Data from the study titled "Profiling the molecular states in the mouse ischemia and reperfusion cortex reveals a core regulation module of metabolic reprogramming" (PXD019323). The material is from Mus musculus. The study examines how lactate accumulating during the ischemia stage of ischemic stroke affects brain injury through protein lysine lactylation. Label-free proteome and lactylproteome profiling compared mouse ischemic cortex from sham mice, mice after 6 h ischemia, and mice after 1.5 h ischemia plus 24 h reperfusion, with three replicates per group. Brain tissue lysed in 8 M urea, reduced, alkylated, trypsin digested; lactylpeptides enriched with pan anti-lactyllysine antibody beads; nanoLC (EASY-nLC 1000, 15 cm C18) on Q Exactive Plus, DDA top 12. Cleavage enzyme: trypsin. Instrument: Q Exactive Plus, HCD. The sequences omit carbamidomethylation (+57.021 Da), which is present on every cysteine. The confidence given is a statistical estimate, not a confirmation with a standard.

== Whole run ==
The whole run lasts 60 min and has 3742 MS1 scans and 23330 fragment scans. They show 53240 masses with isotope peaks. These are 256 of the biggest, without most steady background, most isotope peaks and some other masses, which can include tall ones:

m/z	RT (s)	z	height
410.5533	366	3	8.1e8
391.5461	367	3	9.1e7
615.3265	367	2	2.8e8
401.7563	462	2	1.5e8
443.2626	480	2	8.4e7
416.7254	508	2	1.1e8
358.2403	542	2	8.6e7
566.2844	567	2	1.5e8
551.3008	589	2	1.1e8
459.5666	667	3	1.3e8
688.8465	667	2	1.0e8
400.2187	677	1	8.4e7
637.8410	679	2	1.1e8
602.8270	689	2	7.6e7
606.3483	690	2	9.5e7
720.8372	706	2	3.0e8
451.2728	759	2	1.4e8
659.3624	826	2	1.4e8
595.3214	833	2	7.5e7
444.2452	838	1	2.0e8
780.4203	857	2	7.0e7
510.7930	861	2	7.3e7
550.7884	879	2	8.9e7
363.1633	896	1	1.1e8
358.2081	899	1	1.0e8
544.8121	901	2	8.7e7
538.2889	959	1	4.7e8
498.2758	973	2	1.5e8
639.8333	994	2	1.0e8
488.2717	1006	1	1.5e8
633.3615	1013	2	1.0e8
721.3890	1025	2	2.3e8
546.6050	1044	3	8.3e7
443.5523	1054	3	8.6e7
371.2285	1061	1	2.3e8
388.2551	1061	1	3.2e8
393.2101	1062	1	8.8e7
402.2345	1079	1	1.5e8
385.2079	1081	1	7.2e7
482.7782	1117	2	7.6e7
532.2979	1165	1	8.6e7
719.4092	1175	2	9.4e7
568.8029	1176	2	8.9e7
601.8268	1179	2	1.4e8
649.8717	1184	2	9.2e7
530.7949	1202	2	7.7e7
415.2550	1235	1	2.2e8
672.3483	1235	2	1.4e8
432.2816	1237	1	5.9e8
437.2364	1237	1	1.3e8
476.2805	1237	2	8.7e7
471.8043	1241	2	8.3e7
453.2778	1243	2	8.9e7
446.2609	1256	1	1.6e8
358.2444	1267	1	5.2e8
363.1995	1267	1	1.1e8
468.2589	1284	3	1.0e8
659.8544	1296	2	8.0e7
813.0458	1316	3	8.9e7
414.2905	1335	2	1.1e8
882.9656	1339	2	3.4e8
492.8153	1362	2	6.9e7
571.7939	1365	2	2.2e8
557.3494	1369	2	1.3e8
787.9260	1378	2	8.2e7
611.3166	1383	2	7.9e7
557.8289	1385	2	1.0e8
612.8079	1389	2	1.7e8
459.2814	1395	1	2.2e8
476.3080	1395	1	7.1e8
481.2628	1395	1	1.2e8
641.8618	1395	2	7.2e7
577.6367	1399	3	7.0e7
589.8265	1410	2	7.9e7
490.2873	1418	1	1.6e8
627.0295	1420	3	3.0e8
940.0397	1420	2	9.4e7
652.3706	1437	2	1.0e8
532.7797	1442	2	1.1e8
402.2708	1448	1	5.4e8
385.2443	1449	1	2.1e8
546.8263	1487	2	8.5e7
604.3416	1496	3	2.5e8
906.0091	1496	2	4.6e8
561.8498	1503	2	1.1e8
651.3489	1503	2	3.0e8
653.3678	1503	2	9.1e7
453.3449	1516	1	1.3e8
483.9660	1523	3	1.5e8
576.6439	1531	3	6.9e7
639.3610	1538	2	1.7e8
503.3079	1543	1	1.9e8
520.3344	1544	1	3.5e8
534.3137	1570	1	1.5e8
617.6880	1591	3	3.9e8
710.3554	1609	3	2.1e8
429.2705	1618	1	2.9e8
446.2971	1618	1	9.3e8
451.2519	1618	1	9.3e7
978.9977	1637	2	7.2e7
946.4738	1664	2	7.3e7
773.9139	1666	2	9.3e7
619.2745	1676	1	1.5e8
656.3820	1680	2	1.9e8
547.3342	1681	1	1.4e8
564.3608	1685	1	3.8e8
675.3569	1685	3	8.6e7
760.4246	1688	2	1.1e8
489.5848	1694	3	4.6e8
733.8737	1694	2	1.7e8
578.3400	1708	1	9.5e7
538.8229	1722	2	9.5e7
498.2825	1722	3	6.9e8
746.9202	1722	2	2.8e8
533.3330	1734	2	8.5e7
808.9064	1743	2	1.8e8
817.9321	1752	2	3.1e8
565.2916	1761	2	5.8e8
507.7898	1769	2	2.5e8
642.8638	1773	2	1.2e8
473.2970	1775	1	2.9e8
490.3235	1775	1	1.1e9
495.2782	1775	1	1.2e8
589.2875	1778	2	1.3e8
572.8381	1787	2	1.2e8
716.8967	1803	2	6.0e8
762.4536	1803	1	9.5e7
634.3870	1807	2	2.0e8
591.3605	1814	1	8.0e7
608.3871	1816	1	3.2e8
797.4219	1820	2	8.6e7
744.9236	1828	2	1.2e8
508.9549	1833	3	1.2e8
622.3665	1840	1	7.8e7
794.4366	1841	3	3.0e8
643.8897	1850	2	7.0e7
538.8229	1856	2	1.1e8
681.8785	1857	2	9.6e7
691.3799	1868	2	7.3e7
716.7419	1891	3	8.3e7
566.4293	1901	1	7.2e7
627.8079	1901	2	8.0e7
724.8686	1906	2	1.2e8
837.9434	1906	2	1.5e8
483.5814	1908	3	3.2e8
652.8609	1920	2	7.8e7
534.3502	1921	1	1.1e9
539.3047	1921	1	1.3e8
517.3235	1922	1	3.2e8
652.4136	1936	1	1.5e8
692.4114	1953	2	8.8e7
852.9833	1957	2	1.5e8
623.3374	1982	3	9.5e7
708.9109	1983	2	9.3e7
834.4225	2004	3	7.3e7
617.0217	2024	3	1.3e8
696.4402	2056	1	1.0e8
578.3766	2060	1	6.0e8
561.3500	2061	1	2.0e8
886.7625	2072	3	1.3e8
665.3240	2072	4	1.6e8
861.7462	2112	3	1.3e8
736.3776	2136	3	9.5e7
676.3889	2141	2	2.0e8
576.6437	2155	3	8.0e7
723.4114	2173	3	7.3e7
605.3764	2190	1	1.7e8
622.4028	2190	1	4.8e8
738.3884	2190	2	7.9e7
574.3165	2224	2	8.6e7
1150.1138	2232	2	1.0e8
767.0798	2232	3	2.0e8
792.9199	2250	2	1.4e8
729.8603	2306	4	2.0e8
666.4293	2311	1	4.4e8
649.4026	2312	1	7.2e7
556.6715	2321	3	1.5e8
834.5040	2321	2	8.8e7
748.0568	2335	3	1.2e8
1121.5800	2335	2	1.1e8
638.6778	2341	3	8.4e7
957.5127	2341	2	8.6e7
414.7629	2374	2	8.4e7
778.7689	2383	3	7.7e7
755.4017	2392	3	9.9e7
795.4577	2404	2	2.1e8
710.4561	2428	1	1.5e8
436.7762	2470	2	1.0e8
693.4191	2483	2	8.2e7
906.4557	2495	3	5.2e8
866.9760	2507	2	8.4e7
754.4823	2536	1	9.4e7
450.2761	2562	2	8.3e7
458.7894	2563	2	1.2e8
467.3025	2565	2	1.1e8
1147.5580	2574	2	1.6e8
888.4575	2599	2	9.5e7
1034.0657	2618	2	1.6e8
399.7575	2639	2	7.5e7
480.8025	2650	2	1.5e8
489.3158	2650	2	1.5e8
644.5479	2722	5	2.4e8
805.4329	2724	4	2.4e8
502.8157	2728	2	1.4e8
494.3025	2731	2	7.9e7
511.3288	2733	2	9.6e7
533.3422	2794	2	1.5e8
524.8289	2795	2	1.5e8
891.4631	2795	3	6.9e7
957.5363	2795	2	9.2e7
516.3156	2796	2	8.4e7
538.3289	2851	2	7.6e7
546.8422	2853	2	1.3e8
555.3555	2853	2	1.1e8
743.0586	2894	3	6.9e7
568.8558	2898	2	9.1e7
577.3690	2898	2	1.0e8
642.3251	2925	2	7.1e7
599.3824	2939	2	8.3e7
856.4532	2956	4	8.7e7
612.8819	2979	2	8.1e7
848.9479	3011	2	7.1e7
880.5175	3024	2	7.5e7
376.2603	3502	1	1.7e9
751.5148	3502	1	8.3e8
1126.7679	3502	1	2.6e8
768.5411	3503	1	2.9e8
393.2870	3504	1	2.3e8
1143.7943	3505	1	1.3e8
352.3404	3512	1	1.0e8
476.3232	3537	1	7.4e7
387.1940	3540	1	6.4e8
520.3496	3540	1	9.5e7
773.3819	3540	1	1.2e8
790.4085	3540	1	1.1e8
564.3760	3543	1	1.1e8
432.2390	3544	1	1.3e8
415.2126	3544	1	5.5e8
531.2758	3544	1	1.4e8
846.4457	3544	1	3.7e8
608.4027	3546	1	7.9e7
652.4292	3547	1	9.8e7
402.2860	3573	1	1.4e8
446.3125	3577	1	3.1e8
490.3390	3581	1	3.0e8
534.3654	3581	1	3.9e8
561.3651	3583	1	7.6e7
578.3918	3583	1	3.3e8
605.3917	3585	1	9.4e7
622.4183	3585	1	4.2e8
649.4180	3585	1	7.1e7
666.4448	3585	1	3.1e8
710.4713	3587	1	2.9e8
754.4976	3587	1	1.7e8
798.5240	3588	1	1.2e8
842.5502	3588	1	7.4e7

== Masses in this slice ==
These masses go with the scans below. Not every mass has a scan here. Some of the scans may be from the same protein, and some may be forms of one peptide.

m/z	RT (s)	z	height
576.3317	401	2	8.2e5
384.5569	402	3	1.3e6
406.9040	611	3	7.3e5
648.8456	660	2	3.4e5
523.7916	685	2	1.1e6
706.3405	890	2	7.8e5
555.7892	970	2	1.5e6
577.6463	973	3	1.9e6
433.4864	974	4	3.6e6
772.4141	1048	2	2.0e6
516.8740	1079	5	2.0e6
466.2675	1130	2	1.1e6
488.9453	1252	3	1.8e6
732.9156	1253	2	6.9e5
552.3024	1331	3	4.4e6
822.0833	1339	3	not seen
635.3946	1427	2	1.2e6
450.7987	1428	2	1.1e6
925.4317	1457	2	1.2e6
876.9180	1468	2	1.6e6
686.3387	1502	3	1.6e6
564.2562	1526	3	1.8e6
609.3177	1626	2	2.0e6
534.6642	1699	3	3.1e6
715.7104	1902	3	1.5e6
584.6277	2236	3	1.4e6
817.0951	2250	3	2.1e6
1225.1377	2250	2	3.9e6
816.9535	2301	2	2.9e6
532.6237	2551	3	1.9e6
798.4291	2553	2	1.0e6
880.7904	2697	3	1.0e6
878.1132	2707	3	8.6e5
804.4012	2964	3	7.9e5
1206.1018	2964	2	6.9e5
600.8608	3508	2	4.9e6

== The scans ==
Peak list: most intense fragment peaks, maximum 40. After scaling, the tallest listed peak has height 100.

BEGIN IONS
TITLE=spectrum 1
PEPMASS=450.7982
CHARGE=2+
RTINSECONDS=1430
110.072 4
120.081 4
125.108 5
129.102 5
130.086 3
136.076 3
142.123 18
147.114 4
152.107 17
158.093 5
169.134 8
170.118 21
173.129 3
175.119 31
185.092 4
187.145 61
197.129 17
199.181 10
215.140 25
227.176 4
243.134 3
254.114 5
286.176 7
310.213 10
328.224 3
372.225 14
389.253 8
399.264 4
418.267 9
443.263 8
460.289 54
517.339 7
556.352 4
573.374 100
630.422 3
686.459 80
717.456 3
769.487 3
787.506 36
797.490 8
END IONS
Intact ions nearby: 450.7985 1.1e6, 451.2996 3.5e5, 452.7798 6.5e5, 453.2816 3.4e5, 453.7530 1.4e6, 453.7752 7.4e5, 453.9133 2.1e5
Matched peaks: 158.093 y(1)-NH3, 175.119 y(1), 187.145 a(2), 197.129 b(2)-H2O, 199.181 internal IL-CO, 215.140 b(2), 227.176 internal IL, 286.176 internal AK(+86.04), 310.213 b(3)-H2O, 328.224 b(3), 372.225 y(2)-NH3, 389.253 y(2), 399.264 internal LAK(+86.04), 443.263 y(3)-NH3, 460.289 y(3), 556.352 y(4)-NH3, 573.374 y(4), 686.459 y(5), 787.506 y(6)
Shortlist:
1) LTILAK(+86.04)R	90%
From: Syntaxin-5 (Stx5, Q8K1E0)

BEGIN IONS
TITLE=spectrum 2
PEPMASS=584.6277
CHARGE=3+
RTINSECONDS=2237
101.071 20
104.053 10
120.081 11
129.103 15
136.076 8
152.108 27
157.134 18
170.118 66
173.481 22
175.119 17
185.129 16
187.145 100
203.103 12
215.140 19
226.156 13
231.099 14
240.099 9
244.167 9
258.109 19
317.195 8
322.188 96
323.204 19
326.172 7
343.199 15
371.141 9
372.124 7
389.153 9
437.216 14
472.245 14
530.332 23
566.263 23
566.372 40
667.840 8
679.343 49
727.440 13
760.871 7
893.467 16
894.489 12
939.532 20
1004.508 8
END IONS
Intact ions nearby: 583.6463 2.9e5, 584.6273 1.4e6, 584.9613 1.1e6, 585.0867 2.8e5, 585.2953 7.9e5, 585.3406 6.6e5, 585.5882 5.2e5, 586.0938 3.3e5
Matched peaks: 101.071 immonium Q, 104.053 immonium M, 120.081 immonium F, 175.119 y(1), 187.145 a(2), 215.140 b(2), 240.099 internal QE-H2O, 258.109 internal QE, 322.188 y(2), 326.172 b(3)-NH3, 343.199 b(3), 371.141 internal QEM-H2O, 389.153 internal QEM, 437.216 y(3), 472.245 b(4), 566.263 y(4), 679.343 y(5), 893.467 y(6), 1004.508 y(7)-NH3
Shortlist:
1) TIQEMQQK(+86.04)LEDFR	90%
From: Alpha-actinin-4 (Actn4, P57780)

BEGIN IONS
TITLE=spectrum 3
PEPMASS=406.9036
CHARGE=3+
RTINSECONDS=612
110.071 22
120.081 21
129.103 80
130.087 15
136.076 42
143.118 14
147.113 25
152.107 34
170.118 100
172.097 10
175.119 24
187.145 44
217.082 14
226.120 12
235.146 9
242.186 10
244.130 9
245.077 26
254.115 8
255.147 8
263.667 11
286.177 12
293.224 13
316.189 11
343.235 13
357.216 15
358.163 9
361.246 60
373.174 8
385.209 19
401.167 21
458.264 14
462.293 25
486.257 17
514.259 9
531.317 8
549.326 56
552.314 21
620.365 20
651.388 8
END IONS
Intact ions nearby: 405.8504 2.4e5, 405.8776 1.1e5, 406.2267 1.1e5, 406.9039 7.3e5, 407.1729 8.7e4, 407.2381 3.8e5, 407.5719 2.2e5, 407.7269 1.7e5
Matched peaks: 129.103 y(1)-H2O, 130.087 y(1)-NH3, 147.113 y(1), 242.186 b(2), 343.235 y(2)-H2O, 357.216 b(3), 358.163 internal DEL, 361.246 y(2), 373.174 internal KDE, 458.264 a(4), 462.293 y(3), 486.257 b(4), 531.317 y(4)-H2O, 549.326 y(4), 620.365 y(5)
Shortlist:
1) LKDELASTK(+86.04)K	90%
From: B-cell receptor-associated protein 31 (Bcap31, Q61335)

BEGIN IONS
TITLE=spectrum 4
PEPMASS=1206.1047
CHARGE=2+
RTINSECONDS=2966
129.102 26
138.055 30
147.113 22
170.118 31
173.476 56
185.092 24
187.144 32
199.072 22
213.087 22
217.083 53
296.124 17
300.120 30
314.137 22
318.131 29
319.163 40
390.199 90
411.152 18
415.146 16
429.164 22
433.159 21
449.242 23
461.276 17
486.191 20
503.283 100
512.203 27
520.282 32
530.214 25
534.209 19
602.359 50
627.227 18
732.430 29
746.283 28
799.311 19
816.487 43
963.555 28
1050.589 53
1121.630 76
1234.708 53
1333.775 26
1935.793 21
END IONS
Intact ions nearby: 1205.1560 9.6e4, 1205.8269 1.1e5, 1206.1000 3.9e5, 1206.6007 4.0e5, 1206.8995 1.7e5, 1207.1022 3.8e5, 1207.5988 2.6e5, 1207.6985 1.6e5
Matched peaks: 129.102 y(1)-H2O, 147.113 y(1), 199.072 internal TD-H2O, 213.087 b(2)-H2O, 217.083 internal TD, 300.120 internal TTD-H2O, 314.137 b(3)-H2O, 318.131 internal TTD, 319.163 y(3), 390.199 y(4), 429.164 b(4)-H2O, 433.159 internal TDTD, 449.242 internal SFK(+86.04), 461.276 internal FK(+86.04)V, 503.283 y(5), 520.282 internal ASFK(+86.04), 530.214 b(5)-H2O, 602.359 y(6), 746.283 b(7)-H2O, 816.487 y(7), 963.555 y(8), 1050.589 y(9), 1121.630 y(10), 1234.708 y(11), 1333.775 y(12)
Shortlist:
1) ETTDTDTADQVIASFK(+86.04)VLAGDK	90%
From: Alpha-actinin-4 (Actn4, P57780)

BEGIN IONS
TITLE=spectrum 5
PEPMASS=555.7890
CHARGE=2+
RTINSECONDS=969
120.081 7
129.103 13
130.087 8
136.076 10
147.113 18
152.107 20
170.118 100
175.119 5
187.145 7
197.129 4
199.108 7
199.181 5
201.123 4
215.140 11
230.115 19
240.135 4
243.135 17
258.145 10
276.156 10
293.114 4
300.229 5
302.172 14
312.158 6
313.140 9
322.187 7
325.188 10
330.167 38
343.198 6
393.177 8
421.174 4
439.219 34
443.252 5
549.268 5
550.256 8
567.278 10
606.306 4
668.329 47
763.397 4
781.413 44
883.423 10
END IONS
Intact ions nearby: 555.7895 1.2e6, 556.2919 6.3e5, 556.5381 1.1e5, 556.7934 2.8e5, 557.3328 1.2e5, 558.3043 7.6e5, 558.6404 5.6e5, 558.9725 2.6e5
Matched peaks: 129.103 y(1)-H2O, 130.087 y(1)-NH3, 136.076 immonium Y, 147.113 y(1), 187.145 internal IT-CO, 197.129 internal IT-H2O, 215.140 internal IT, 230.115 internal TQ, 258.145 y(2)-H2O, 276.156 y(2), 293.114 internal YE, 302.172 a(2), 312.158 b(2)-H2O, 313.140 b(2)-NH3, 325.188 internal ITQ-H2O, 330.167 b(2), 343.198 internal ITQ, 393.177 internal TQY, 421.174 internal QYE, 439.219 y(3), 443.252 b(3), 549.268 y(4)-H2O, 550.256 y(4)-NH3, 567.278 y(4), 668.329 y(5), 763.397 y(6)-H2O, 781.413 y(6)
Shortlist:
1) DK(+86.04)ITQYEK	90%
From: Eukaryotic translation initiation factor 3 subunit J-A (Eif3j1, Q3UGC7) (or a close relative)

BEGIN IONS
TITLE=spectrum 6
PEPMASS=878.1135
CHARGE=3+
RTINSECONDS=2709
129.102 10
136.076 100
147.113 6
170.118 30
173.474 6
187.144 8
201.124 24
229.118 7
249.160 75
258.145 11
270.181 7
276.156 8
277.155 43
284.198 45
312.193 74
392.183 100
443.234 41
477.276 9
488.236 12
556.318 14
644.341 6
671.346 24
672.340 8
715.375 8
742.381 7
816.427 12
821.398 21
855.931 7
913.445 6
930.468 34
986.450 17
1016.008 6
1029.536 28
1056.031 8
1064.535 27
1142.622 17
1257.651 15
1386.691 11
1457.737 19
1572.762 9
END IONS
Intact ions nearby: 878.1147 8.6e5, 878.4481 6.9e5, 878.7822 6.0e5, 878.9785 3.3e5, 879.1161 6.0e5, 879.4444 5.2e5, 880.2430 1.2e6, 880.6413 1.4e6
Matched peaks: 129.102 y(1)-H2O, 136.076 immonium Y, 147.113 y(1), 201.124 internal LD-CO, 229.118 internal LD, 249.160 a(2), 258.145 y(2)-H2O, 276.156 y(2), 277.155 b(2), 284.198 internal PK(+86.04)-CO, 312.193 internal PK(+86.04), 392.183 b(3), 443.234 internal PK(+86.04)M, 488.236 y(4), 556.318 internal IPK(+86.04)M, 644.341 y(5), 671.346 internal PK(+86.04)MLD, 715.375 y(6), 742.381 internal PK(+86.04)MLDA, 816.427 y(7), 913.445 y(8)-NH3, 930.468 y(8), 1016.008 y(17)++, 1029.536 y(9), 1056.031 y(18)-NH3++, 1064.535 y(18)++, 1142.622 y(10), 1257.651 y(11), 1386.691 y(12), 1457.737 y(13), 1572.762 y(14)
Shortlist:
1) YLDIPK(+86.04)MLDAEDIVNTARPDEK	90%
From: Alpha-actinin-4 (Actn4, P57780)

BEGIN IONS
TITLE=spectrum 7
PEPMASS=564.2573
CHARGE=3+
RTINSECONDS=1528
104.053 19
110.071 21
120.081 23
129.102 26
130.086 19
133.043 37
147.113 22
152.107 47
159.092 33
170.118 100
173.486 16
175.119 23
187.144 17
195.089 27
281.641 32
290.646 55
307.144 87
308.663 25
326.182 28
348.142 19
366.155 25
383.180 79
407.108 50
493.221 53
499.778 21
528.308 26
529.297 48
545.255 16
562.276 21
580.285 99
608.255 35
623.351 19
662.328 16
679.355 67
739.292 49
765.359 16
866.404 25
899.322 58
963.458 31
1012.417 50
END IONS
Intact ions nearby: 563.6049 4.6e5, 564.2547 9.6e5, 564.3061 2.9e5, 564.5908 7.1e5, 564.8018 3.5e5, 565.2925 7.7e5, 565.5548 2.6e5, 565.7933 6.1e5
Matched peaks: 104.053 immonium M, 110.071 immonium H, 129.102 y(1)-H2O, 130.086 y(1)-NH3, 133.043 immonium C(cam), 147.113 y(1), 159.092 immonium W, 195.089 b(2), 281.641 b(5)-H2O++, 290.646 b(5)++, 307.144 y(2), 348.142 b(4)-H2O, 366.155 b(4), 407.108 internal CMD, 493.221 y(3), 562.276 b(5)-H2O, 580.285 b(5), 608.255 y(4), 662.328 b(6)-NH3, 679.355 b(6), 739.292 y(5), 899.322 y(6), 1012.417 y(7)
Shortlist:
1) GHGNK(+86.04)VLCMDWCK	90%
From: Guanine nucleotide-binding protein subunit beta-5 (Gnb5, P62881)

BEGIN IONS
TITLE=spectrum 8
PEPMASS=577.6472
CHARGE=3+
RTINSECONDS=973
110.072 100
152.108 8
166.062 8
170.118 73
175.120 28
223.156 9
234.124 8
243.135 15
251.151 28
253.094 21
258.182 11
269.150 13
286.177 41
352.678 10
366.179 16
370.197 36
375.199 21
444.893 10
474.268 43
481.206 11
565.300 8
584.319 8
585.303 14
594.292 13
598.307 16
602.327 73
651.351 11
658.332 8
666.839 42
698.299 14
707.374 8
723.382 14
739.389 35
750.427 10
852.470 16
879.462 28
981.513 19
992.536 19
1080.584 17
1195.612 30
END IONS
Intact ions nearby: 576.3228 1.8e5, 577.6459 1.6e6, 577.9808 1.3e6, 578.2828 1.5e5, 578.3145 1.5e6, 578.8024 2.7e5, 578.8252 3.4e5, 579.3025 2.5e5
Matched peaks: 110.072 immonium H, 175.120 y(1), 223.156 internal LH-CO, 243.135 internal EL, 251.151 internal LH, 253.094 internal HD, 258.182 a(2), 269.150 b(2)-NH3, 286.177 b(2), 366.179 internal LHD, 370.197 y(6)++, 375.199 y(3), 444.893 y(11)+++, 474.268 y(4), 481.206 internal HDVE, 565.300 b(9)++, 584.319 y(5)-H2O, 585.303 y(5)-NH3, 598.307 y(10)++, 602.327 y(5), 651.351 b(5), 658.332 y(11)-NH3++, 666.839 y(11)++, 723.382 y(12)++, 739.389 y(6), 852.470 y(7), 879.462 b(7), 981.513 y(8), 992.536 b(8), 1080.584 y(9), 1195.612 y(10)
Shortlist:
1) AK(+86.04)LHDVELHQVAER	90%
From: Guanine nucleotide-binding protein subunit beta-5 (Gnb5, P62881)

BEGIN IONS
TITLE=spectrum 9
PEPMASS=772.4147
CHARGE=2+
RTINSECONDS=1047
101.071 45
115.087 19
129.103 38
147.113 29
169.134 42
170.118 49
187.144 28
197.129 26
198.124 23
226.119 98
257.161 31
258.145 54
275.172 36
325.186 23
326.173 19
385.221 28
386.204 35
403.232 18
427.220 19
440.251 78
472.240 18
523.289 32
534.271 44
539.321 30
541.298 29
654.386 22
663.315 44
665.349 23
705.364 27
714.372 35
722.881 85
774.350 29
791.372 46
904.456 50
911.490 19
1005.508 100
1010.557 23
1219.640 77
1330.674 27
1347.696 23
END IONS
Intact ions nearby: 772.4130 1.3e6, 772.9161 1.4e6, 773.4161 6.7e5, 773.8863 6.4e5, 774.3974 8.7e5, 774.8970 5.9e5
Matched peaks: 101.071 immonium Q, 129.103 y(1)-H2O, 147.113 y(1), 169.134 a(2), 197.129 b(2), 198.124 internal PQ-CO, 226.119 internal PQ, 257.161 y(2)-H2O, 258.145 y(2)-NH3, 275.172 y(2), 325.186 b(3), 385.221 y(3)-H2O, 386.204 y(3)-NH3, 403.232 y(3), 440.251 internal PQK(+86.04), 472.240 internal TIQE, 534.271 y(4), 539.321 b(4), 541.298 internal PQK(+86.04)T, 654.386 internal PQK(+86.04)TI, 663.315 y(5), 665.349 y(10)-H2O++, 714.372 y(11)-NH3++, 722.881 y(11)++, 774.350 y(6)-NH3, 791.372 y(6), 904.456 y(7), 1005.508 y(8), 1010.557 b(8), 1219.640 y(9), 1330.674 y(10)-NH3, 1347.696 y(10)
Shortlist:
1) VPQK(+86.04)TIQEMQQK	90%
From: Alpha-actinin-4 (Actn4, P57780)

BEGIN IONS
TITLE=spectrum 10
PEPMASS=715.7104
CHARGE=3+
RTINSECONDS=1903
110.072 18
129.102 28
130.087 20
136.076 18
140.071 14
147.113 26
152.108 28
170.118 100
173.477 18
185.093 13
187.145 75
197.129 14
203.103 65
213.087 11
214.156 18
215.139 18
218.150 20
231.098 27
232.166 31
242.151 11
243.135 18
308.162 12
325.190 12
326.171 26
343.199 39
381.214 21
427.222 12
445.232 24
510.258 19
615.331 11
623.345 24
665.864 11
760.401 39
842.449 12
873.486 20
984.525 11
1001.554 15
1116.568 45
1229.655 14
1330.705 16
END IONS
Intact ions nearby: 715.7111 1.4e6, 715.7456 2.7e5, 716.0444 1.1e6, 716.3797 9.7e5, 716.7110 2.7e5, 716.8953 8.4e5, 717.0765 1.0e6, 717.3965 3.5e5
Matched peaks: 110.072 immonium H, 129.102 y(1)-H2O, 130.087 y(1)-NH3, 136.076 immonium Y, 147.113 y(1), 187.145 internal TI-CO, 197.129 internal TI-H2O, 203.103 a(2), 213.087 b(2)-H2O, 214.156 internal QL-CO, 215.139 internal TI, 218.150 y(2), 231.098 b(2), 242.151 internal QL, 243.135 internal LE, 343.199 internal K(+86.04)Q, 381.214 y(3), 427.222 b(3)-H2O, 445.232 b(3), 510.258 y(4), 615.331 y(10)++, 623.345 y(5), 665.864 y(11)++, 760.401 y(6), 842.449 y(14)-NH3++, 873.486 y(7), 984.525 y(8)-NH3, 1001.554 y(8), 1116.568 y(9), 1229.655 y(10), 1330.705 y(11)
Shortlist:
1) TEK(+86.04)QLETIDQLHLEYAK	90%
From: Alpha-actinin-4 (Actn4, P57780)

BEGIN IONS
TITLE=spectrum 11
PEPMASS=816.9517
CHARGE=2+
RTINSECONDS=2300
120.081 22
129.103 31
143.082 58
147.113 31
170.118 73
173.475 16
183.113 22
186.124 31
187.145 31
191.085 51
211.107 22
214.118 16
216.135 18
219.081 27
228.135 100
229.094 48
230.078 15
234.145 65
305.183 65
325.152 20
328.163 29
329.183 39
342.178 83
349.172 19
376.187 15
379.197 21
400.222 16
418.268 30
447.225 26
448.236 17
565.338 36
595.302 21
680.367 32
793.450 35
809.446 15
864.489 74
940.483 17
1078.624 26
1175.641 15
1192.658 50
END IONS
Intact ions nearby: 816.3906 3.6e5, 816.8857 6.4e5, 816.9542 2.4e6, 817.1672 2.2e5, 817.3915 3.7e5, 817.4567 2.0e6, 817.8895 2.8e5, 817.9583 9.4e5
Matched peaks: 120.081 immonium F, 129.103 y(1)-H2O, 147.113 y(1), 186.124 internal NV-CO, 211.107 b(2)-NH3, 214.118 internal NV, 216.135 y(2)-H2O, 228.135 b(2), 229.094 internal NN, 234.145 y(2), 305.183 y(3), 325.152 b(3)-NH3, 328.163 internal NNV, 329.183 internal NK(+86.04), 342.178 b(3), 376.187 internal LDF, 400.222 internal NK(+86.04)A, 418.268 y(4), 447.225 internal ALDF, 565.338 y(5), 680.367 y(6), 793.450 y(7), 864.489 y(8), 1078.624 y(9), 1175.641 y(10)-NH3, 1192.658 y(10)
Shortlist:
1) INNVNK(+86.04)ALDFIASK	90%
From: Alpha-actinin-4 (Actn4, P57780)

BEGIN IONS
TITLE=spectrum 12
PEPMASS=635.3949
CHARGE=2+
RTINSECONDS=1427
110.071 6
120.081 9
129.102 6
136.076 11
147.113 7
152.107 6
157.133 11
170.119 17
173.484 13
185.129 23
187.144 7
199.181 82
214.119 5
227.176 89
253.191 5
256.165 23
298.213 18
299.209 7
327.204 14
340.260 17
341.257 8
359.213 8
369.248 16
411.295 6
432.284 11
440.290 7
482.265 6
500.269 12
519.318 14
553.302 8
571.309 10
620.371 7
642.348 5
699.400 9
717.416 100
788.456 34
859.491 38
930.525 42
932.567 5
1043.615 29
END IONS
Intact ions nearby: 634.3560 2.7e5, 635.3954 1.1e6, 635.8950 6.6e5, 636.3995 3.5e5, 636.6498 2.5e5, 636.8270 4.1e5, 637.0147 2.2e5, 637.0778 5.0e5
Matched peaks: 129.102 y(1)-H2O, 147.113 y(1), 157.133 internal LA-CO, 185.129 internal LA, 199.181 a(2), 214.119 internal AAA, 227.176 b(2), 256.165 internal LAA, 298.213 internal LLA, 327.204 internal LAAA, 340.260 b(3), 359.213 y(6)++, 369.248 internal LLAA, 411.295 b(4), 432.284 y(3), 519.318 y(4), 571.309 internal PTSK(+86.04)A, 620.371 y(5), 699.400 y(6)-H2O, 717.416 y(6), 788.456 y(7), 859.491 y(8), 930.525 y(9), 1043.615 y(10)
Shortlist:
1) ILLAAAPTSK(+86.04)AK	90%
From: Striatin-interacting protein 1 (Strip1, Q8C079) (or a close relative)

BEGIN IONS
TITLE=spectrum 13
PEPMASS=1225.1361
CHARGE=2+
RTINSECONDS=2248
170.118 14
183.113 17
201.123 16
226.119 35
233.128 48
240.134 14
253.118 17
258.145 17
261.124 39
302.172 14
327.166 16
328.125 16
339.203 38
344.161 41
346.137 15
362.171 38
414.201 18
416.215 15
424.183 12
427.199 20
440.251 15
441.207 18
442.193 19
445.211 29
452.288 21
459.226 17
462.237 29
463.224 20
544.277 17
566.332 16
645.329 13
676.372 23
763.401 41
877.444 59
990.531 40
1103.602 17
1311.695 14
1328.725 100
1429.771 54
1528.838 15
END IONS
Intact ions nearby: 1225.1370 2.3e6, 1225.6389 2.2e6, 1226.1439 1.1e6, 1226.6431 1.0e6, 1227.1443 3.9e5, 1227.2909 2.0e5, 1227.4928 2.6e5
Matched peaks: 183.113 b(2)-H2O, 201.123 b(2), 226.119 internal PQ, 233.128 internal PY-CO, 240.134 b(3)-H2O, 258.145 b(3), 261.124 internal PY, 302.172 internal SK(+86.04), 327.166 b(4)-H2O, 339.203 internal PQI, 344.161 internal PYT-H2O, 346.137 internal SGSN, 362.171 internal PYT, 416.215 internal NSK(+86.04), 440.251 internal TPQI, 441.207 b(5)-H2O, 442.193 b(5)-NH3, 445.211 y(3)-NH3, 452.288 internal PQII, 459.226 b(5), 462.237 y(3), 463.224 internal PYTT, 566.332 internal PQIIN, 676.372 y(4), 763.401 y(5), 877.444 y(6), 990.531 y(7), 1103.602 y(8), 1311.695 y(10)-NH3, 1328.725 y(10), 1429.771 y(11), 1528.838 y(12)
Shortlist:
1) LSGSNPYTTVTPQIINSK(+86.04)WEK	90%
From: Alpha-actinin-4 (Actn4, P57780)

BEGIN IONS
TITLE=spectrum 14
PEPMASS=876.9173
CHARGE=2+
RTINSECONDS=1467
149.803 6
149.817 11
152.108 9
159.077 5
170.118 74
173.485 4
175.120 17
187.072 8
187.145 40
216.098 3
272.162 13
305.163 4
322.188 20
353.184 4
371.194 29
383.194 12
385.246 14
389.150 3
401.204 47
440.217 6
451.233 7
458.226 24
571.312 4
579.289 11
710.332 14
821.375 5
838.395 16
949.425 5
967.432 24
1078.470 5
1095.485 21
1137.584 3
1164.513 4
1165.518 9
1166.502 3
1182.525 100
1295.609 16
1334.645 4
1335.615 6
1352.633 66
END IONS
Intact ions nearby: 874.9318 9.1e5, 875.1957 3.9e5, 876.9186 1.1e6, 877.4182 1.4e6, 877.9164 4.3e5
Matched peaks: 159.077 a(2), 175.120 y(1), 187.072 b(2), 216.098 internal SQ, 272.162 internal K(+86.04)G, 305.163 y(2)-NH3, 322.188 y(2), 383.194 b(3)-H2O, 385.246 internal K(+86.04)GI, 389.150 internal EQM, 401.204 b(3), 440.217 b(4)-H2O, 451.233 y(3), 458.226 b(4), 571.312 b(5), 579.289 y(4), 710.332 y(5), 838.395 y(6), 949.425 y(7)-H2O, 967.432 y(7), 1078.470 y(8)-NH3, 1095.485 y(8), 1164.513 y(9)-H2O, 1182.525 y(9), 1295.609 y(10), 1335.615 y(11)-NH3, 1352.633 y(11)
Shortlist:
1) DAK(+86.04)GISQEQMQEFR	90%
From: Alpha-actinin-4 (Actn4, P57780)

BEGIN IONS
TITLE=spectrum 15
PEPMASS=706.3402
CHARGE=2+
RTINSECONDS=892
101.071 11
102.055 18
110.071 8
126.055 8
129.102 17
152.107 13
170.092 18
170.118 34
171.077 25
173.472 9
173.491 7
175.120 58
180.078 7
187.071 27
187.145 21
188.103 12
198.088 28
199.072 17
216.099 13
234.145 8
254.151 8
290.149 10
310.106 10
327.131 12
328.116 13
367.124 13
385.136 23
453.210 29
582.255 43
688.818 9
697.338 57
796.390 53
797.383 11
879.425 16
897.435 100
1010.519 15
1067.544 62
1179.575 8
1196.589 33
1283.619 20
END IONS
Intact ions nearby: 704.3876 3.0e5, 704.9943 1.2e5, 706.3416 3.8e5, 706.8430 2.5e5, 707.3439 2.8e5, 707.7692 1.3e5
Matched peaks: 101.071 a(1), 102.055 immonium E, 175.120 y(1), 187.071 internal EG, 188.103 a(2), 198.088 b(2)-H2O, 199.072 b(2)-NH3, 216.099 b(2), 290.149 y(2), 327.131 b(3)-H2O, 328.116 b(3)-NH3, 385.136 b(4)-NH3, 453.210 y(3), 582.255 y(4), 697.338 precursor-H2O++, 796.390 y(5), 879.425 y(6)-H2O, 897.435 y(6), 1010.519 y(7), 1067.544 y(8), 1196.589 y(9), 1283.619 y(10)
Shortlist:
1) QSEGLTK(+86.04)EYDR	90%
From: B-cell receptor-associated protein 31 (Bcap31, Q61335)

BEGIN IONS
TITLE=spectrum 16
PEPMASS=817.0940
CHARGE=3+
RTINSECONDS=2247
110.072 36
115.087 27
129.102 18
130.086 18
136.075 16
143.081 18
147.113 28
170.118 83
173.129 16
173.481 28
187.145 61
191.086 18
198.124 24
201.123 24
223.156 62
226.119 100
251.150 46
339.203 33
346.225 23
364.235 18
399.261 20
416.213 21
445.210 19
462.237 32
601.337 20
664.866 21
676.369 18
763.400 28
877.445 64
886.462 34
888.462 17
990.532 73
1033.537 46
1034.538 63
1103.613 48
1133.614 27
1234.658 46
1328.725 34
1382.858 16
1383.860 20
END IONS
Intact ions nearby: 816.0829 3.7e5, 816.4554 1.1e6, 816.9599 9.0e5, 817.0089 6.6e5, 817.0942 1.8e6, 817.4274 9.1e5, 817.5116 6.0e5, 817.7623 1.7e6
Matched peaks: 129.102 y(1)-H2O, 130.086 y(1)-NH3, 136.075 immonium Y, 147.113 y(1), 173.129 a(2), 201.123 b(2), 339.203 internal PQI, 416.213 internal NSK(+86.04), 445.210 y(3)-NH3, 462.237 y(3), 664.866 y(10)++, 676.369 y(4), 763.400 y(5), 877.445 y(6), 990.532 y(7), 1103.613 y(8), 1328.725 y(10)
Shortlist:
1) LSGSNPYTTVTPQIINSK(+86.04)WEK	40%
2) something else	60%
From: Alpha-actinin-4 (Actn4, P57780), if the peptide is right

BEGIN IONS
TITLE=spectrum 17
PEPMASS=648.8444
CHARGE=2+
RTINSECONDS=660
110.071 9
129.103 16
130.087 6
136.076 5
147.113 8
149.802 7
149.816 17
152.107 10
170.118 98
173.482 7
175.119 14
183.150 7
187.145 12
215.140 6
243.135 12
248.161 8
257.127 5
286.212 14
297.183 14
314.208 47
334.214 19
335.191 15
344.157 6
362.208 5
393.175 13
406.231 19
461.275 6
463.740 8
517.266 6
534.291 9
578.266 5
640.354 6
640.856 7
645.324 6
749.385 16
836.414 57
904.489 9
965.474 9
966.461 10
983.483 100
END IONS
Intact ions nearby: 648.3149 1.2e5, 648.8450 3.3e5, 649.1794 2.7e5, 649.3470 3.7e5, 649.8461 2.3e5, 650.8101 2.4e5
Matched peaks: 129.103 y(1)-H2O, 130.087 y(1)-NH3, 147.113 y(1), 248.161 y(2), 257.127 internal QQ, 286.212 a(2), 297.183 b(2)-NH3, 314.208 b(2), 334.214 internal K(+86.04)F-CO, 335.191 y(3), 344.157 internal SQQ, 362.208 internal K(+86.04)F, 406.231 y(4), 461.275 b(3), 517.266 y(5)-NH3, 534.291 y(5), 645.324 y(6)-NH3, 749.385 y(7), 836.414 y(8), 965.474 y(9)-H2O, 966.461 y(9)-NH3, 983.483 y(9)
Shortlist:
1) VK(+86.04)FSSQQASTK	90%
From: PC4 and SFRS1-interacting protein (Psip1, Q99JF8)

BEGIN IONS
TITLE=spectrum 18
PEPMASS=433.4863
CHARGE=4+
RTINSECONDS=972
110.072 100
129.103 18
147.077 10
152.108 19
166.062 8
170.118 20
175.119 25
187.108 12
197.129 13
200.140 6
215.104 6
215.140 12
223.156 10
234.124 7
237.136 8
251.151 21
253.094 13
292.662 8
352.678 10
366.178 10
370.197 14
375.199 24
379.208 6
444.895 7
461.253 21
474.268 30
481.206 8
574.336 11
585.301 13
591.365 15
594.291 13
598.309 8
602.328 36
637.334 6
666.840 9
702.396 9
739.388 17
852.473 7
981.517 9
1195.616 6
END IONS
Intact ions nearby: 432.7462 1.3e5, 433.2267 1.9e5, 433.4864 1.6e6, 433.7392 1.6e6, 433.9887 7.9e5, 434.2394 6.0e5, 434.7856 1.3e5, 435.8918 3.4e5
Same neutral mass as scan 8, at another charge and at about the same time. Shared peaks include that scan's y(6), y(6)++, y(7), y(8), y(10), y(10)++, y(11)++ and y(11)+++.
Matched peaks: 110.072 immonium H, 175.119 y(1), 187.108 internal DV-CO, 215.104 internal DV, 223.156 internal LH-CO, 251.151 internal LH, 253.094 internal HD, 292.662 y(5)-H2O++, 366.178 internal LHD, 370.197 y(6)++, 375.199 y(3), 379.208 internal LHQ, 444.895 y(11)+++, 474.268 y(4), 481.206 internal HDVE, 585.301 y(5)-NH3, 598.309 y(10)++, 602.328 y(5), 666.840 y(11)++, 739.388 y(6), 852.473 y(7), 981.517 y(8), 1195.616 y(10)
Shortlist:
1) AK(+86.04)LHDVELHQVAER	80%
2) something else	20%
From: Guanine nucleotide-binding protein subunit beta-5 (Gnb5, P62881), if the peptide is right

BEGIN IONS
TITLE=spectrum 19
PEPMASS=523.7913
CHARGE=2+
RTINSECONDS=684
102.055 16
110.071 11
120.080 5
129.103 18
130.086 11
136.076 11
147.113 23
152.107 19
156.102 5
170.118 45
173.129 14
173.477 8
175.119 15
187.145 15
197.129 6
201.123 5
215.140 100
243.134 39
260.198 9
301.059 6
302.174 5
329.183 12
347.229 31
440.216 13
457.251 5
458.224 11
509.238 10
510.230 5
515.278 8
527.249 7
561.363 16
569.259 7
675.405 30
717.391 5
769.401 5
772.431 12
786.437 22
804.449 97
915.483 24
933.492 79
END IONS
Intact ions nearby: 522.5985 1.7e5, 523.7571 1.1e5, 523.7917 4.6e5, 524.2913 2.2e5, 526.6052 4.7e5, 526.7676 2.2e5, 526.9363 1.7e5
Matched peaks: 102.055 immonium E, 129.103 y(1)-H2O, 130.086 y(1)-NH3, 147.113 y(1), 173.129 internal SL-CO, 201.123 internal SL, 215.140 a(2), 243.134 b(2), 260.198 y(2), 302.174 internal K(+86.04)S, 329.183 internal NK(+86.04), 347.229 y(3), 440.216 internal ENK(+86.04)-H2O, 458.224 internal ENK(+86.04), 515.278 precursor-NH3++, 561.363 y(4), 675.405 y(5), 786.437 y(6)-H2O, 804.449 y(6), 915.483 y(7)-H2O, 933.492 y(7)
Shortlist:
1) LEENK(+86.04)SLK	90%
From: B-cell receptor-associated protein 31 (Bcap31, Q61335)

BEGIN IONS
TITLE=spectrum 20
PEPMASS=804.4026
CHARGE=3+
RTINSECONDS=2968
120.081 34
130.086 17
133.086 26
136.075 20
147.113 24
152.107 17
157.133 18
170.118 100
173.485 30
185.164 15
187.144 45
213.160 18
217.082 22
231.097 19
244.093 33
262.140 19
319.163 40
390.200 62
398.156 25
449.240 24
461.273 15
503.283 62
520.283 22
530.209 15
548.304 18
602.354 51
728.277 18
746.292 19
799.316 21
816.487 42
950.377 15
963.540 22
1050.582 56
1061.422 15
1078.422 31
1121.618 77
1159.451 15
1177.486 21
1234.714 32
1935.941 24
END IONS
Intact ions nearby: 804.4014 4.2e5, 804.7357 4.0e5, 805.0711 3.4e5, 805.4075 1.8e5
The same neutral mass as scan 4, in a different charge state and at about the same time. Shared peaks include that scan's y(4), y(5), y(6), y(7), y(8), y(9), y(10) and y(11).
Matched peaks: 120.081 immonium F, 130.086 y(1)-NH3, 147.113 y(1), 185.164 internal VI-CO, 213.160 internal VI, 217.082 internal TD, 231.097 b(2), 244.093 internal DQ, 262.140 y(2), 319.163 y(3), 390.200 y(4), 449.240 internal SFK(+86.04), 461.273 internal FK(+86.04)V, 503.283 y(5), 530.209 b(5)-H2O, 602.354 y(6), 746.292 b(7)-H2O, 816.487 y(7), 950.377 b(9), 963.540 y(8), 1050.582 y(9), 1078.422 b(10), 1121.618 y(10), 1177.486 b(11), 1234.714 y(11)
Shortlist:
1) ETTDTDTADQVIASFK(+86.04)VLAGDK	90%
From: Alpha-actinin-4 (Actn4, P57780)

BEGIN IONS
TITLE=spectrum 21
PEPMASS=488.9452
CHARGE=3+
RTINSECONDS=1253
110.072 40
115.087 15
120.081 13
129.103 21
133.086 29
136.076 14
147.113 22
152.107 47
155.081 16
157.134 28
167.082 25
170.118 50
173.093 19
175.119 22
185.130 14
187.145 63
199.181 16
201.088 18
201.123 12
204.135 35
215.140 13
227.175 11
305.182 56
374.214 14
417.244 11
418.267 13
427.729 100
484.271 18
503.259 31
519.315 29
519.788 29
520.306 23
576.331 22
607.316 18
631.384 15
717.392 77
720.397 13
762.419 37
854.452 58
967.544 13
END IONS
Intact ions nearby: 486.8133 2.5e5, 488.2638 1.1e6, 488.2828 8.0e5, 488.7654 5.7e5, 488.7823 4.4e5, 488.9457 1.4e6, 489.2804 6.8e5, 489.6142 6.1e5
Matched peaks: 110.072 immonium H, 157.134 internal AI-CO, 173.093 a(2), 175.119 y(1), 185.130 internal AI, 199.181 internal IL-CO, 201.088 b(2), 227.175 internal IL, 374.214 y(3), 427.729 y(6)++, 484.271 y(7)++, 503.259 y(4), 519.788 y(8)++, 576.331 y(9)++, 717.392 y(5), 854.452 y(6), 967.544 y(7)
Shortlist:
1) EAILAIHK(+86.04)EAQR	90%
From: Alpha-actinin-4 (Actn4, P57780)

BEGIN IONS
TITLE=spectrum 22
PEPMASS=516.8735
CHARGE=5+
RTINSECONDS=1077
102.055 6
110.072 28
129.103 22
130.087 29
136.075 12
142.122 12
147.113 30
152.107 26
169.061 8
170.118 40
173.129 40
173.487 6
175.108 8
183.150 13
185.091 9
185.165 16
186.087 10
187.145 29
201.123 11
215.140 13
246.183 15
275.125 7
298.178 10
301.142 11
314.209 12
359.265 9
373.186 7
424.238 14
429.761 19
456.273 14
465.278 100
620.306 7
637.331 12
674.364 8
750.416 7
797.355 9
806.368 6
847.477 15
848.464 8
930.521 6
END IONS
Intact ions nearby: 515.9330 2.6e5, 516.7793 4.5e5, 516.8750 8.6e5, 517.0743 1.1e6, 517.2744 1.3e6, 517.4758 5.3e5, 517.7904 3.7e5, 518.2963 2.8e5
Matched peaks: 102.055 immonium E, 110.072 immonium H, 129.103 y(1)-H2O, 130.087 y(1)-NH3, 147.113 y(1), 186.087 internal AGG, 187.145 a(2), 215.140 b(2), 246.183 y(2), 298.178 b(3)-H2O, 314.209 internal TVL, 359.265 y(3), 930.521 y(8)
Shortlist:
1) LTTVLTTHHHWDHAGGNEK(+86.04)LVK	35%
2) something else	65%
From: Hydroxyacylglutathione hydrolase, mitochondrial (Hagh, Q99KB8), if the peptide is right

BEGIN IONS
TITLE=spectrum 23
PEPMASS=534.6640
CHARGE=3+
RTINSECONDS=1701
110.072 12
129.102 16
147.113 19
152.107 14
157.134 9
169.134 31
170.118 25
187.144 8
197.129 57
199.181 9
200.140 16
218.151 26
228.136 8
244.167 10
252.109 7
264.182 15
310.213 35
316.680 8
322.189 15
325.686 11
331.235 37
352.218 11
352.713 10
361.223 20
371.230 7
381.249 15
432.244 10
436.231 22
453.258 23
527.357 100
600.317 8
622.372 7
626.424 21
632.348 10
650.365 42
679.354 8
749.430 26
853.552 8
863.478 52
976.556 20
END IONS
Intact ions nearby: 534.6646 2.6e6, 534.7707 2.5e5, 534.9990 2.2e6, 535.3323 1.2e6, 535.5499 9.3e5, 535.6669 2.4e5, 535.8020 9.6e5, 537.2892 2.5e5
Matched peaks: 110.072 immonium H, 129.102 y(1)-H2O, 147.113 y(1), 157.134 a(2), 169.134 internal VP-CO, 197.129 internal VP, 200.140 y(2)-H2O, 218.151 y(2), 228.136 internal NI, 252.109 internal HN, 264.182 y(5)++, 310.213 internal IVP, 316.680 b(5)-H2O++, 322.189 b(3), 325.686 b(5)++, 331.235 y(3), 381.249 internal PVIA, 432.244 b(7)++, 436.231 b(4), 527.357 y(5), 622.372 a(5), 626.424 y(6), 632.348 b(5)-H2O, 650.365 b(5), 749.430 b(6), 853.552 y(8), 863.478 b(7), 976.556 b(8)
Shortlist:
1) AIHNK(+86.04)VNIVPVIAK	90%
From: Septin-2 (Septin2, P42208)

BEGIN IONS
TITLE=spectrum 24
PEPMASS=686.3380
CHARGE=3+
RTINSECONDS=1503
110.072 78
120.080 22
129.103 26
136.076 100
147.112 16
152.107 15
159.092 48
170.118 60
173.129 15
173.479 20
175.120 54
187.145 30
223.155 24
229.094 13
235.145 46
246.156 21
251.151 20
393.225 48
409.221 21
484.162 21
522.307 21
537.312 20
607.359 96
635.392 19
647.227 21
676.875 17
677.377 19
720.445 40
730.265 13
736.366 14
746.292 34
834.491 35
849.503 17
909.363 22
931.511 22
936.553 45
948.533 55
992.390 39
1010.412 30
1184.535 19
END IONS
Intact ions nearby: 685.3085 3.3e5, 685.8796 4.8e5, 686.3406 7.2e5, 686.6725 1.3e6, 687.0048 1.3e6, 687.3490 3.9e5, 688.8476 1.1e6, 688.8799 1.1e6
Matched peaks: 110.072 immonium H, 120.080 immonium F, 136.076 immonium Y, 175.120 y(1), 229.094 internal NN, 235.145 a(2), 246.156 y(2), 393.225 y(3), 484.162 internal CGHE, 607.359 y(4), 720.445 y(5), 746.292 b(6), 834.491 y(6), 909.363 b(7), 931.511 y(7)-NH3, 948.533 y(7), 992.390 b(8)-H2O, 1010.412 b(8)
Shortlist:
1) VYCGHEYTVNNLK(+86.04)FAR	90%
From: Hydroxyacylglutathione hydrolase, mitochondrial (Hagh, Q99KB8)

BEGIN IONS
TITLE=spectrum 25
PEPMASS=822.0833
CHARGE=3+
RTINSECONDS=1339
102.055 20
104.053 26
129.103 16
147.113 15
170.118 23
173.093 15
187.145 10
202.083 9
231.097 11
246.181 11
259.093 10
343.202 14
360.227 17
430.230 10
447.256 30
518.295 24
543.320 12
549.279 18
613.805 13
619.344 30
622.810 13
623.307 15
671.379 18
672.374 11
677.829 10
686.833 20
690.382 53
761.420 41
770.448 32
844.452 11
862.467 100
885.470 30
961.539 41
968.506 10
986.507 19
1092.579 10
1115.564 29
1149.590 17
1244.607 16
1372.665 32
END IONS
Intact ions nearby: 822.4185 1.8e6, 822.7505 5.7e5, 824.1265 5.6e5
Matched peaks: 102.055 immonium E, 104.053 immonium M, 129.103 y(1)-H2O, 147.113 y(1), 173.093 internal TA, 202.083 internal SN, 231.097 internal TE, 246.181 y(2), 259.093 internal EE, 343.202 y(3)-NH3, 360.227 y(3), 430.230 y(4)-NH3, 447.256 y(4), 518.295 y(5), 543.320 b(4), 549.279 b(9)-H2O++, 613.805 b(10)-H2O++, 619.344 y(6), 622.810 b(10)++, 623.307 b(10)++ isotope, 671.379 b(5), 672.374 y(7)-H2O, 677.829 b(12)-H2O++, 686.833 b(12)++, 690.382 y(7), 761.420 y(8), 770.448 b(6), 844.452 y(9)-H2O, 862.467 y(9), 885.470 b(7), 961.539 y(10), 968.506 b(8)-H2O, 986.507 b(8), 1092.579 y(11), 1115.564 b(9), 1149.590 y(12), 1244.607 b(10), 1372.665 b(12)
Shortlist:
1) KAEK(+86.04)QVDTEEAGMVTAATASNVK	90%
From: PC4 and SFRS1-interacting protein (Psip1, Q99JF8)

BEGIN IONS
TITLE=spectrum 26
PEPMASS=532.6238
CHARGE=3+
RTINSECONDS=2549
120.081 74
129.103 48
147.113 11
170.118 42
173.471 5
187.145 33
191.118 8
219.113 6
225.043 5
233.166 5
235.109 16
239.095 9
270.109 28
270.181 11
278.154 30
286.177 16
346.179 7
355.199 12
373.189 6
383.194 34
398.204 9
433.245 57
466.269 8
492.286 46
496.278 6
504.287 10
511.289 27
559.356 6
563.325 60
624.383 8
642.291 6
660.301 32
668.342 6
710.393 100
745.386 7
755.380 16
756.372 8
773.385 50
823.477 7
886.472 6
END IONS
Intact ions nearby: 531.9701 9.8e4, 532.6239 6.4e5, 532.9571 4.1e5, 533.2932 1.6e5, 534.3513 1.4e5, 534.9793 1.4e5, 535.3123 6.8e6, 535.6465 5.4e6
Matched peaks: 120.081 immonium F, 129.103 y(1)-H2O, 147.113 y(1), 191.118 internal FA-CO, 219.113 internal FA, 235.109 a(2), 270.109 internal PGD, 278.154 y(2), 286.177 internal AK(+86.04), 346.179 internal K(+86.04)M, 373.189 b(3)-H2O, 383.194 internal PGDL, 398.204 internal KPGD, 433.245 internal FAK(+86.04), 492.286 y(3), 496.278 internal PGDLI, 563.325 y(4), 642.291 b(6)-H2O, 660.301 b(6), 710.393 y(5), 745.386 a(7), 755.380 b(7)-H2O, 773.385 b(7), 823.477 y(6), 886.472 b(8)
Shortlist:
1) DFKPGDLIFAK(+86.04)MK	90%
From: PC4 and SFRS1-interacting protein (Psip1, Q99JF8)

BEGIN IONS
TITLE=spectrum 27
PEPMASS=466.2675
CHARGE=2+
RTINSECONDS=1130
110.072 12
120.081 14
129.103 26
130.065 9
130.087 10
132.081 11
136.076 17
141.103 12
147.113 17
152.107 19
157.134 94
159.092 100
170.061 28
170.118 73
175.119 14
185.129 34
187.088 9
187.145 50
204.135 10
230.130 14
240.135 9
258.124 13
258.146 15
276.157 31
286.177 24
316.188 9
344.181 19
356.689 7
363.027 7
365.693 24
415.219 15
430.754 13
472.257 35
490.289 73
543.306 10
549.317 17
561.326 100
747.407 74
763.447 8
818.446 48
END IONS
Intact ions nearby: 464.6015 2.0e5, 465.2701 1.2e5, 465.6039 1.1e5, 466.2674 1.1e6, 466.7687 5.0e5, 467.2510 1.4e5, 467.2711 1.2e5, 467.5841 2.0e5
Matched peaks: 129.103 y(1)-H2O, 130.087 y(1)-NH3, 147.113 y(1), 157.134 a(2), 159.092 immonium W, 185.129 b(2), 230.130 internal AW-CO, 258.124 internal AW, 258.146 y(2)-H2O, 276.157 y(2), 286.177 internal AK(+86.04), 316.188 internal K(+86.04)E-CO, 344.181 internal K(+86.04)E, 365.693 y(5)-NH3++, 415.219 internal AK(+86.04)E, 472.257 internal WAK(+86.04), 490.289 y(3), 561.326 y(4), 747.407 y(5), 818.446 y(6)
Shortlist:
1) LAWAK(+86.04)EK	90%
From: Hydroxyacylglutathione hydrolase, mitochondrial (Hagh, Q99KB8)

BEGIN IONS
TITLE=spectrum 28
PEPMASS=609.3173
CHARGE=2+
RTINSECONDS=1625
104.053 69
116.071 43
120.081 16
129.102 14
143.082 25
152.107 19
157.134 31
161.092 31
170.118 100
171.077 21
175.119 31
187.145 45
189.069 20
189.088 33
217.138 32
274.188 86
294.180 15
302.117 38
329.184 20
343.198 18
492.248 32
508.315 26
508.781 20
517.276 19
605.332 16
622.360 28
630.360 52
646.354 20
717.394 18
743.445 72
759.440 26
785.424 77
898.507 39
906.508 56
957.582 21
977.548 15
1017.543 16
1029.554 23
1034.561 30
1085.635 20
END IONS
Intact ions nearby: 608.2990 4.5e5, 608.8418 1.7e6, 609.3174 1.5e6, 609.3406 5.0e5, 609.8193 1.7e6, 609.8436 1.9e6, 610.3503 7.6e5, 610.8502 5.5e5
Matched peaks: 104.053 immonium M, 120.081 immonium F, 129.102 y(1)-H2O, 161.092 a(2), 171.077 b(2)-H2O, 189.088 b(2), 294.180 y(2), 302.117 b(3)-H2O, 492.248 internal YNK(+86.04), 508.315 y(3), 605.332 y(4)-NH3, 622.360 y(4), 785.424 y(5), 898.507 y(6), 1029.554 y(7)
Shortlist:
1) STMLYNK(+86.04)FK	90%
From: PC4 and SFRS1-interacting protein (Psip1, Q99JF8)

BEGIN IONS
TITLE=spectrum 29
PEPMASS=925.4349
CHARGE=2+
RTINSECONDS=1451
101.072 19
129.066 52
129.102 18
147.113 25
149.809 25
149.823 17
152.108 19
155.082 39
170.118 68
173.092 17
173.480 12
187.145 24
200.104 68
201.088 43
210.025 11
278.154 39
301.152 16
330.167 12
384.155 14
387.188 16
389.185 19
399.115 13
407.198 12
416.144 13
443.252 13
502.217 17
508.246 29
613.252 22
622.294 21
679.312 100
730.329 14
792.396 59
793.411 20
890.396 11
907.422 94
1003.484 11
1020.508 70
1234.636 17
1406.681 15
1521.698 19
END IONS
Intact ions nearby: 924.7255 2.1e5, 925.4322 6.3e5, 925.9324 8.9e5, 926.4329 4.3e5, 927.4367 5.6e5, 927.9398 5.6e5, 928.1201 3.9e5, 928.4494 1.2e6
Matched peaks: 101.072 a(2), 129.066 b(2), 129.102 y(1)-H2O, 147.113 y(1), 173.092 internal AE-CO, 200.104 b(3), 201.088 internal AE, 278.154 y(2), 330.167 internal DK(+86.04), 387.188 internal GDK(+86.04), 389.185 y(3)-H2O, 407.198 y(3), 443.252 internal DK(+86.04)L, 502.217 internal DGDK(+86.04), 508.246 y(4), 622.294 y(5), 679.312 y(6), 792.396 y(7), 890.396 y(8)-NH3, 907.422 y(8), 1003.484 y(9)-NH3, 1020.508 y(9), 1234.636 y(10), 1406.681 y(12)
Shortlist:
1) GAAEDGDK(+86.04)LDIGNTEMK	90%
From: B-cell receptor-associated protein 31 (Bcap31, Q61335)

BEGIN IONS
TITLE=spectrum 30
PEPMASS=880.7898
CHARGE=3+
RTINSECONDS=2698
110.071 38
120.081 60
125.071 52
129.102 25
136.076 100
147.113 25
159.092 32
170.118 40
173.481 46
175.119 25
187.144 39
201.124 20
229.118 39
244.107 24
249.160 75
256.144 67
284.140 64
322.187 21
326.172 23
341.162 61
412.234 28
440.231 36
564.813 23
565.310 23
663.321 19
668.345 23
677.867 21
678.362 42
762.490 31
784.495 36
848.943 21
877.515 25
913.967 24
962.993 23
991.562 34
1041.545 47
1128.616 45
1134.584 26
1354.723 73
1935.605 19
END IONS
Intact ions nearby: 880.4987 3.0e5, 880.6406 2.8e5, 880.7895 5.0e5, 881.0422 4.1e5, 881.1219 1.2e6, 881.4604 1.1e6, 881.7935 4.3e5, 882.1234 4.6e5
Matched peaks: 110.071 immonium H, 120.081 immonium F, 136.076 immonium Y, 159.092 immonium W, 175.119 y(1), 201.124 internal VE-CO, 229.118 internal VE, 244.107 internal WG, 249.160 a(2), 256.144 internal PW-CO, 284.140 internal PW, 341.162 internal PWG, 440.231 internal PWGV, 564.813 y(8)++, 565.310 y(8)++ isotope, 668.345 internal PWGVVE, 677.867 y(10)++, 762.490 y(5), 848.943 y(13)++, 877.515 y(6), 962.993 y(15)++, 991.562 y(7), 1128.616 y(8), 1354.723 y(10)
Shortlist:
1) LYPWGVVEVENPEHNDFLK(+86.04)LR	35%
2) something else	65%
From: Septin-2 (Septin2, P42208), if the peptide is right

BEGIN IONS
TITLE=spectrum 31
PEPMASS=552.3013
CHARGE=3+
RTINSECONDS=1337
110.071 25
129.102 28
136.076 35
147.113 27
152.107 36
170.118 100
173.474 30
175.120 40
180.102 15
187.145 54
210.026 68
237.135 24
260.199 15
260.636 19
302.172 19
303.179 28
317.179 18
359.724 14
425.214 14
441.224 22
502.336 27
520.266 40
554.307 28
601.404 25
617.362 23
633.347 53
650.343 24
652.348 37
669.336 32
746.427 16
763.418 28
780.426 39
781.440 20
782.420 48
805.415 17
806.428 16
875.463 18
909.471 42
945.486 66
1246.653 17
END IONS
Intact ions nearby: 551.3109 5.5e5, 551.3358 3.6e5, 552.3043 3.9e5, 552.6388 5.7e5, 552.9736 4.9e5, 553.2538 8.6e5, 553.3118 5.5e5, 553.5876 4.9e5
Matched peaks: 110.071 immonium H, 136.076 immonium Y, 175.120 y(1), 260.636 b(4)++, 317.179 b(5)++, 502.336 y(3), 520.266 b(4), 617.362 y(4), 633.347 b(5), 746.427 b(6), 780.426 y(5), 875.463 b(7), 909.471 y(6), 1246.653 y(9)-H2O
Shortlist:
1) HRPELIEYDK(+86.04)LR	90%
From: Alpha-actinin-4 (Actn4, P57780)

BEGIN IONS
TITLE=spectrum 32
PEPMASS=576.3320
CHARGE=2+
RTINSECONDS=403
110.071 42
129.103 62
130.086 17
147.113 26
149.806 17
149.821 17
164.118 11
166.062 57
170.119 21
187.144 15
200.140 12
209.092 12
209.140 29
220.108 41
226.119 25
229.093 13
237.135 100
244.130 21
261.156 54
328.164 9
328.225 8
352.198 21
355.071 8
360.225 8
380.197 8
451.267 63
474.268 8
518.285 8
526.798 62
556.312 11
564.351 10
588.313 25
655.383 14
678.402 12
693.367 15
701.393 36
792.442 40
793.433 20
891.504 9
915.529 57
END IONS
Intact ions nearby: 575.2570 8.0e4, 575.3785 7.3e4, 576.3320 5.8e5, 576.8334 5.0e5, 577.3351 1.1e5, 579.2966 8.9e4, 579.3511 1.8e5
Matched peaks: 110.071 immonium H, 129.103 y(1)-H2O, 130.086 y(1)-NH3, 147.113 y(1), 209.140 a(2), 229.093 internal NN, 237.135 b(2), 244.130 y(2)-NH3, 261.156 y(2), 328.164 internal NNV, 328.225 internal K(+86.04)I, 352.198 internal HK(+86.04), 360.225 y(3), 451.267 b(3), 474.268 y(4), 518.285 y(8)-NH3++, 526.798 y(8)++, 556.312 internal K(+86.04)INN, 564.351 b(4), 588.313 y(5), 678.402 b(5), 701.393 y(6), 792.442 b(6), 891.504 b(7), 915.529 y(7)
Shortlist:
1) VHK(+86.04)INNVNK	90%
From: Alpha-actinin-4 (Actn4, P57780)

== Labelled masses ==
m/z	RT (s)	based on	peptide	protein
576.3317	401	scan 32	VHK(+86.04)INNVNK	Actn4
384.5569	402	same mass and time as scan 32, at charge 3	VHK(+86.04)INNVNK	Actn4
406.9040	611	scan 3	LKDELASTK(+86.04)K	Bcap31
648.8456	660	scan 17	VK(+86.04)FSSQQASTK	Psip1
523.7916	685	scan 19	LEENK(+86.04)SLK	Bcap31
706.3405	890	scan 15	QSEGLTK(+86.04)EYDR	Bcap31
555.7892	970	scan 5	DK(+86.04)ITQYEK	Eif3j1 (or a close relative)
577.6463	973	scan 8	AK(+86.04)LHDVELHQVAER	Gnb5
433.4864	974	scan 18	AK(+86.04)LHDVELHQVAER (uncertain)	Gnb5, if the peptide is right
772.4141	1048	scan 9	VPQK(+86.04)TIQEMQQK	Actn4
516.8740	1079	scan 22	LTTVLTTHHHWDHAGGNEK(+86.04)LVK (only a guess)	Hagh, if the peptide is right
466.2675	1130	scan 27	LAWAK(+86.04)EK	Hagh
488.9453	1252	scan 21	EAILAIHK(+86.04)EAQR	Actn4
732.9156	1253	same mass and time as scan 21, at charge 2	EAILAIHK(+86.04)EAQR	Actn4
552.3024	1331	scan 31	HRPELIEYDK(+86.04)LR	Actn4
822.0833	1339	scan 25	KAEK(+86.04)QVDTEEAGMVTAATASNVK	Psip1
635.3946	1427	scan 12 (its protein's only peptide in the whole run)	ILLAAAPTSK(+86.04)AK	Strip1 (or a close relative) (rests on one peptide)
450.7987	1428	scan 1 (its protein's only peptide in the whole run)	LTILAK(+86.04)R	Stx5 (rests on one peptide)
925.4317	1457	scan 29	GAAEDGDK(+86.04)LDIGNTEMK	Bcap31
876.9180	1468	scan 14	DAK(+86.04)GISQEQMQEFR	Actn4
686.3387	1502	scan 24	VYCGHEYTVNNLK(+86.04)FAR	Hagh
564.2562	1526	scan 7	GHGNK(+86.04)VLCMDWCK	Gnb5
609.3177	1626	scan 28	STMLYNK(+86.04)FK	Psip1
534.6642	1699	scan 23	AIHNK(+86.04)VNIVPVIAK	Septin2
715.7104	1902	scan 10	TEK(+86.04)QLETIDQLHLEYAK	Actn4
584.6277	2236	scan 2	TIQEMQQK(+86.04)LEDFR	Actn4
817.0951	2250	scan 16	LSGSNPYTTVTPQIINSK(+86.04)WEK (only a guess)	Actn4, if the peptide is right
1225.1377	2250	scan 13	LSGSNPYTTVTPQIINSK(+86.04)WEK	Actn4
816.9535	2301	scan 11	INNVNK(+86.04)ALDFIASK	Actn4
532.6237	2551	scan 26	DFKPGDLIFAK(+86.04)MK	Psip1
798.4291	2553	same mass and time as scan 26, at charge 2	DFKPGDLIFAK(+86.04)MK	Psip1
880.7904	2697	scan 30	LYPWGVVEVENPEHNDFLK(+86.04)LR (only a guess)	Septin2, if the peptide is right
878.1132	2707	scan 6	YLDIPK(+86.04)MLDAEDIVNTARPDEK	Actn4
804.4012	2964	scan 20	ETTDTDTADQVIASFK(+86.04)VLAGDK	Actn4
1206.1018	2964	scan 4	ETTDTDTADQVIASFK(+86.04)VLAGDK	Actn4
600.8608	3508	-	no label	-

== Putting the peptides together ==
- Scans 2, 4, 6, 9, 10, 11, 13, 14, 20, 21, 31 and 32: 11 peptides of Alpha-actinin-4 (Actn4, P57780). These scans cover residues 107-123, 206-217, 235-256, 321-337, 520-536, 586-597, 606-626, 759-772 and 839-860 of its 912 residues. Scan 16 may belong here too.
- Scans 3, 15, 19 and 29: 4 peptides of B-cell receptor-associated protein 31 (Bcap31, Q61335). These scans cover residues 160-184, 190-199 and 214-224 of its 245 residues.
- Scans 7 and 8: 2 peptides of Guanine nucleotide-binding protein subunit beta-5 (Gnb5, P62881). These scans cover residues 73-86 and 103-115 of its 395 residues. Scan 18 may belong here too.
- Scans 17, 25, 26 and 28: 4 peptides of PC4 and SFRS1-interacting protein (Psip1, Q99JF8). These scans cover residues 4-16, 90-100, 152-174 and 414-422 of its 528 residues.
- Scans 24 and 27: 2 peptides of Hydroxyacylglutathione hydrolase, mitochondrial (Hagh, Q99KB8). These scans cover residues 218-233 and 246-252 of its 309 residues. Scan 22 may belong here too.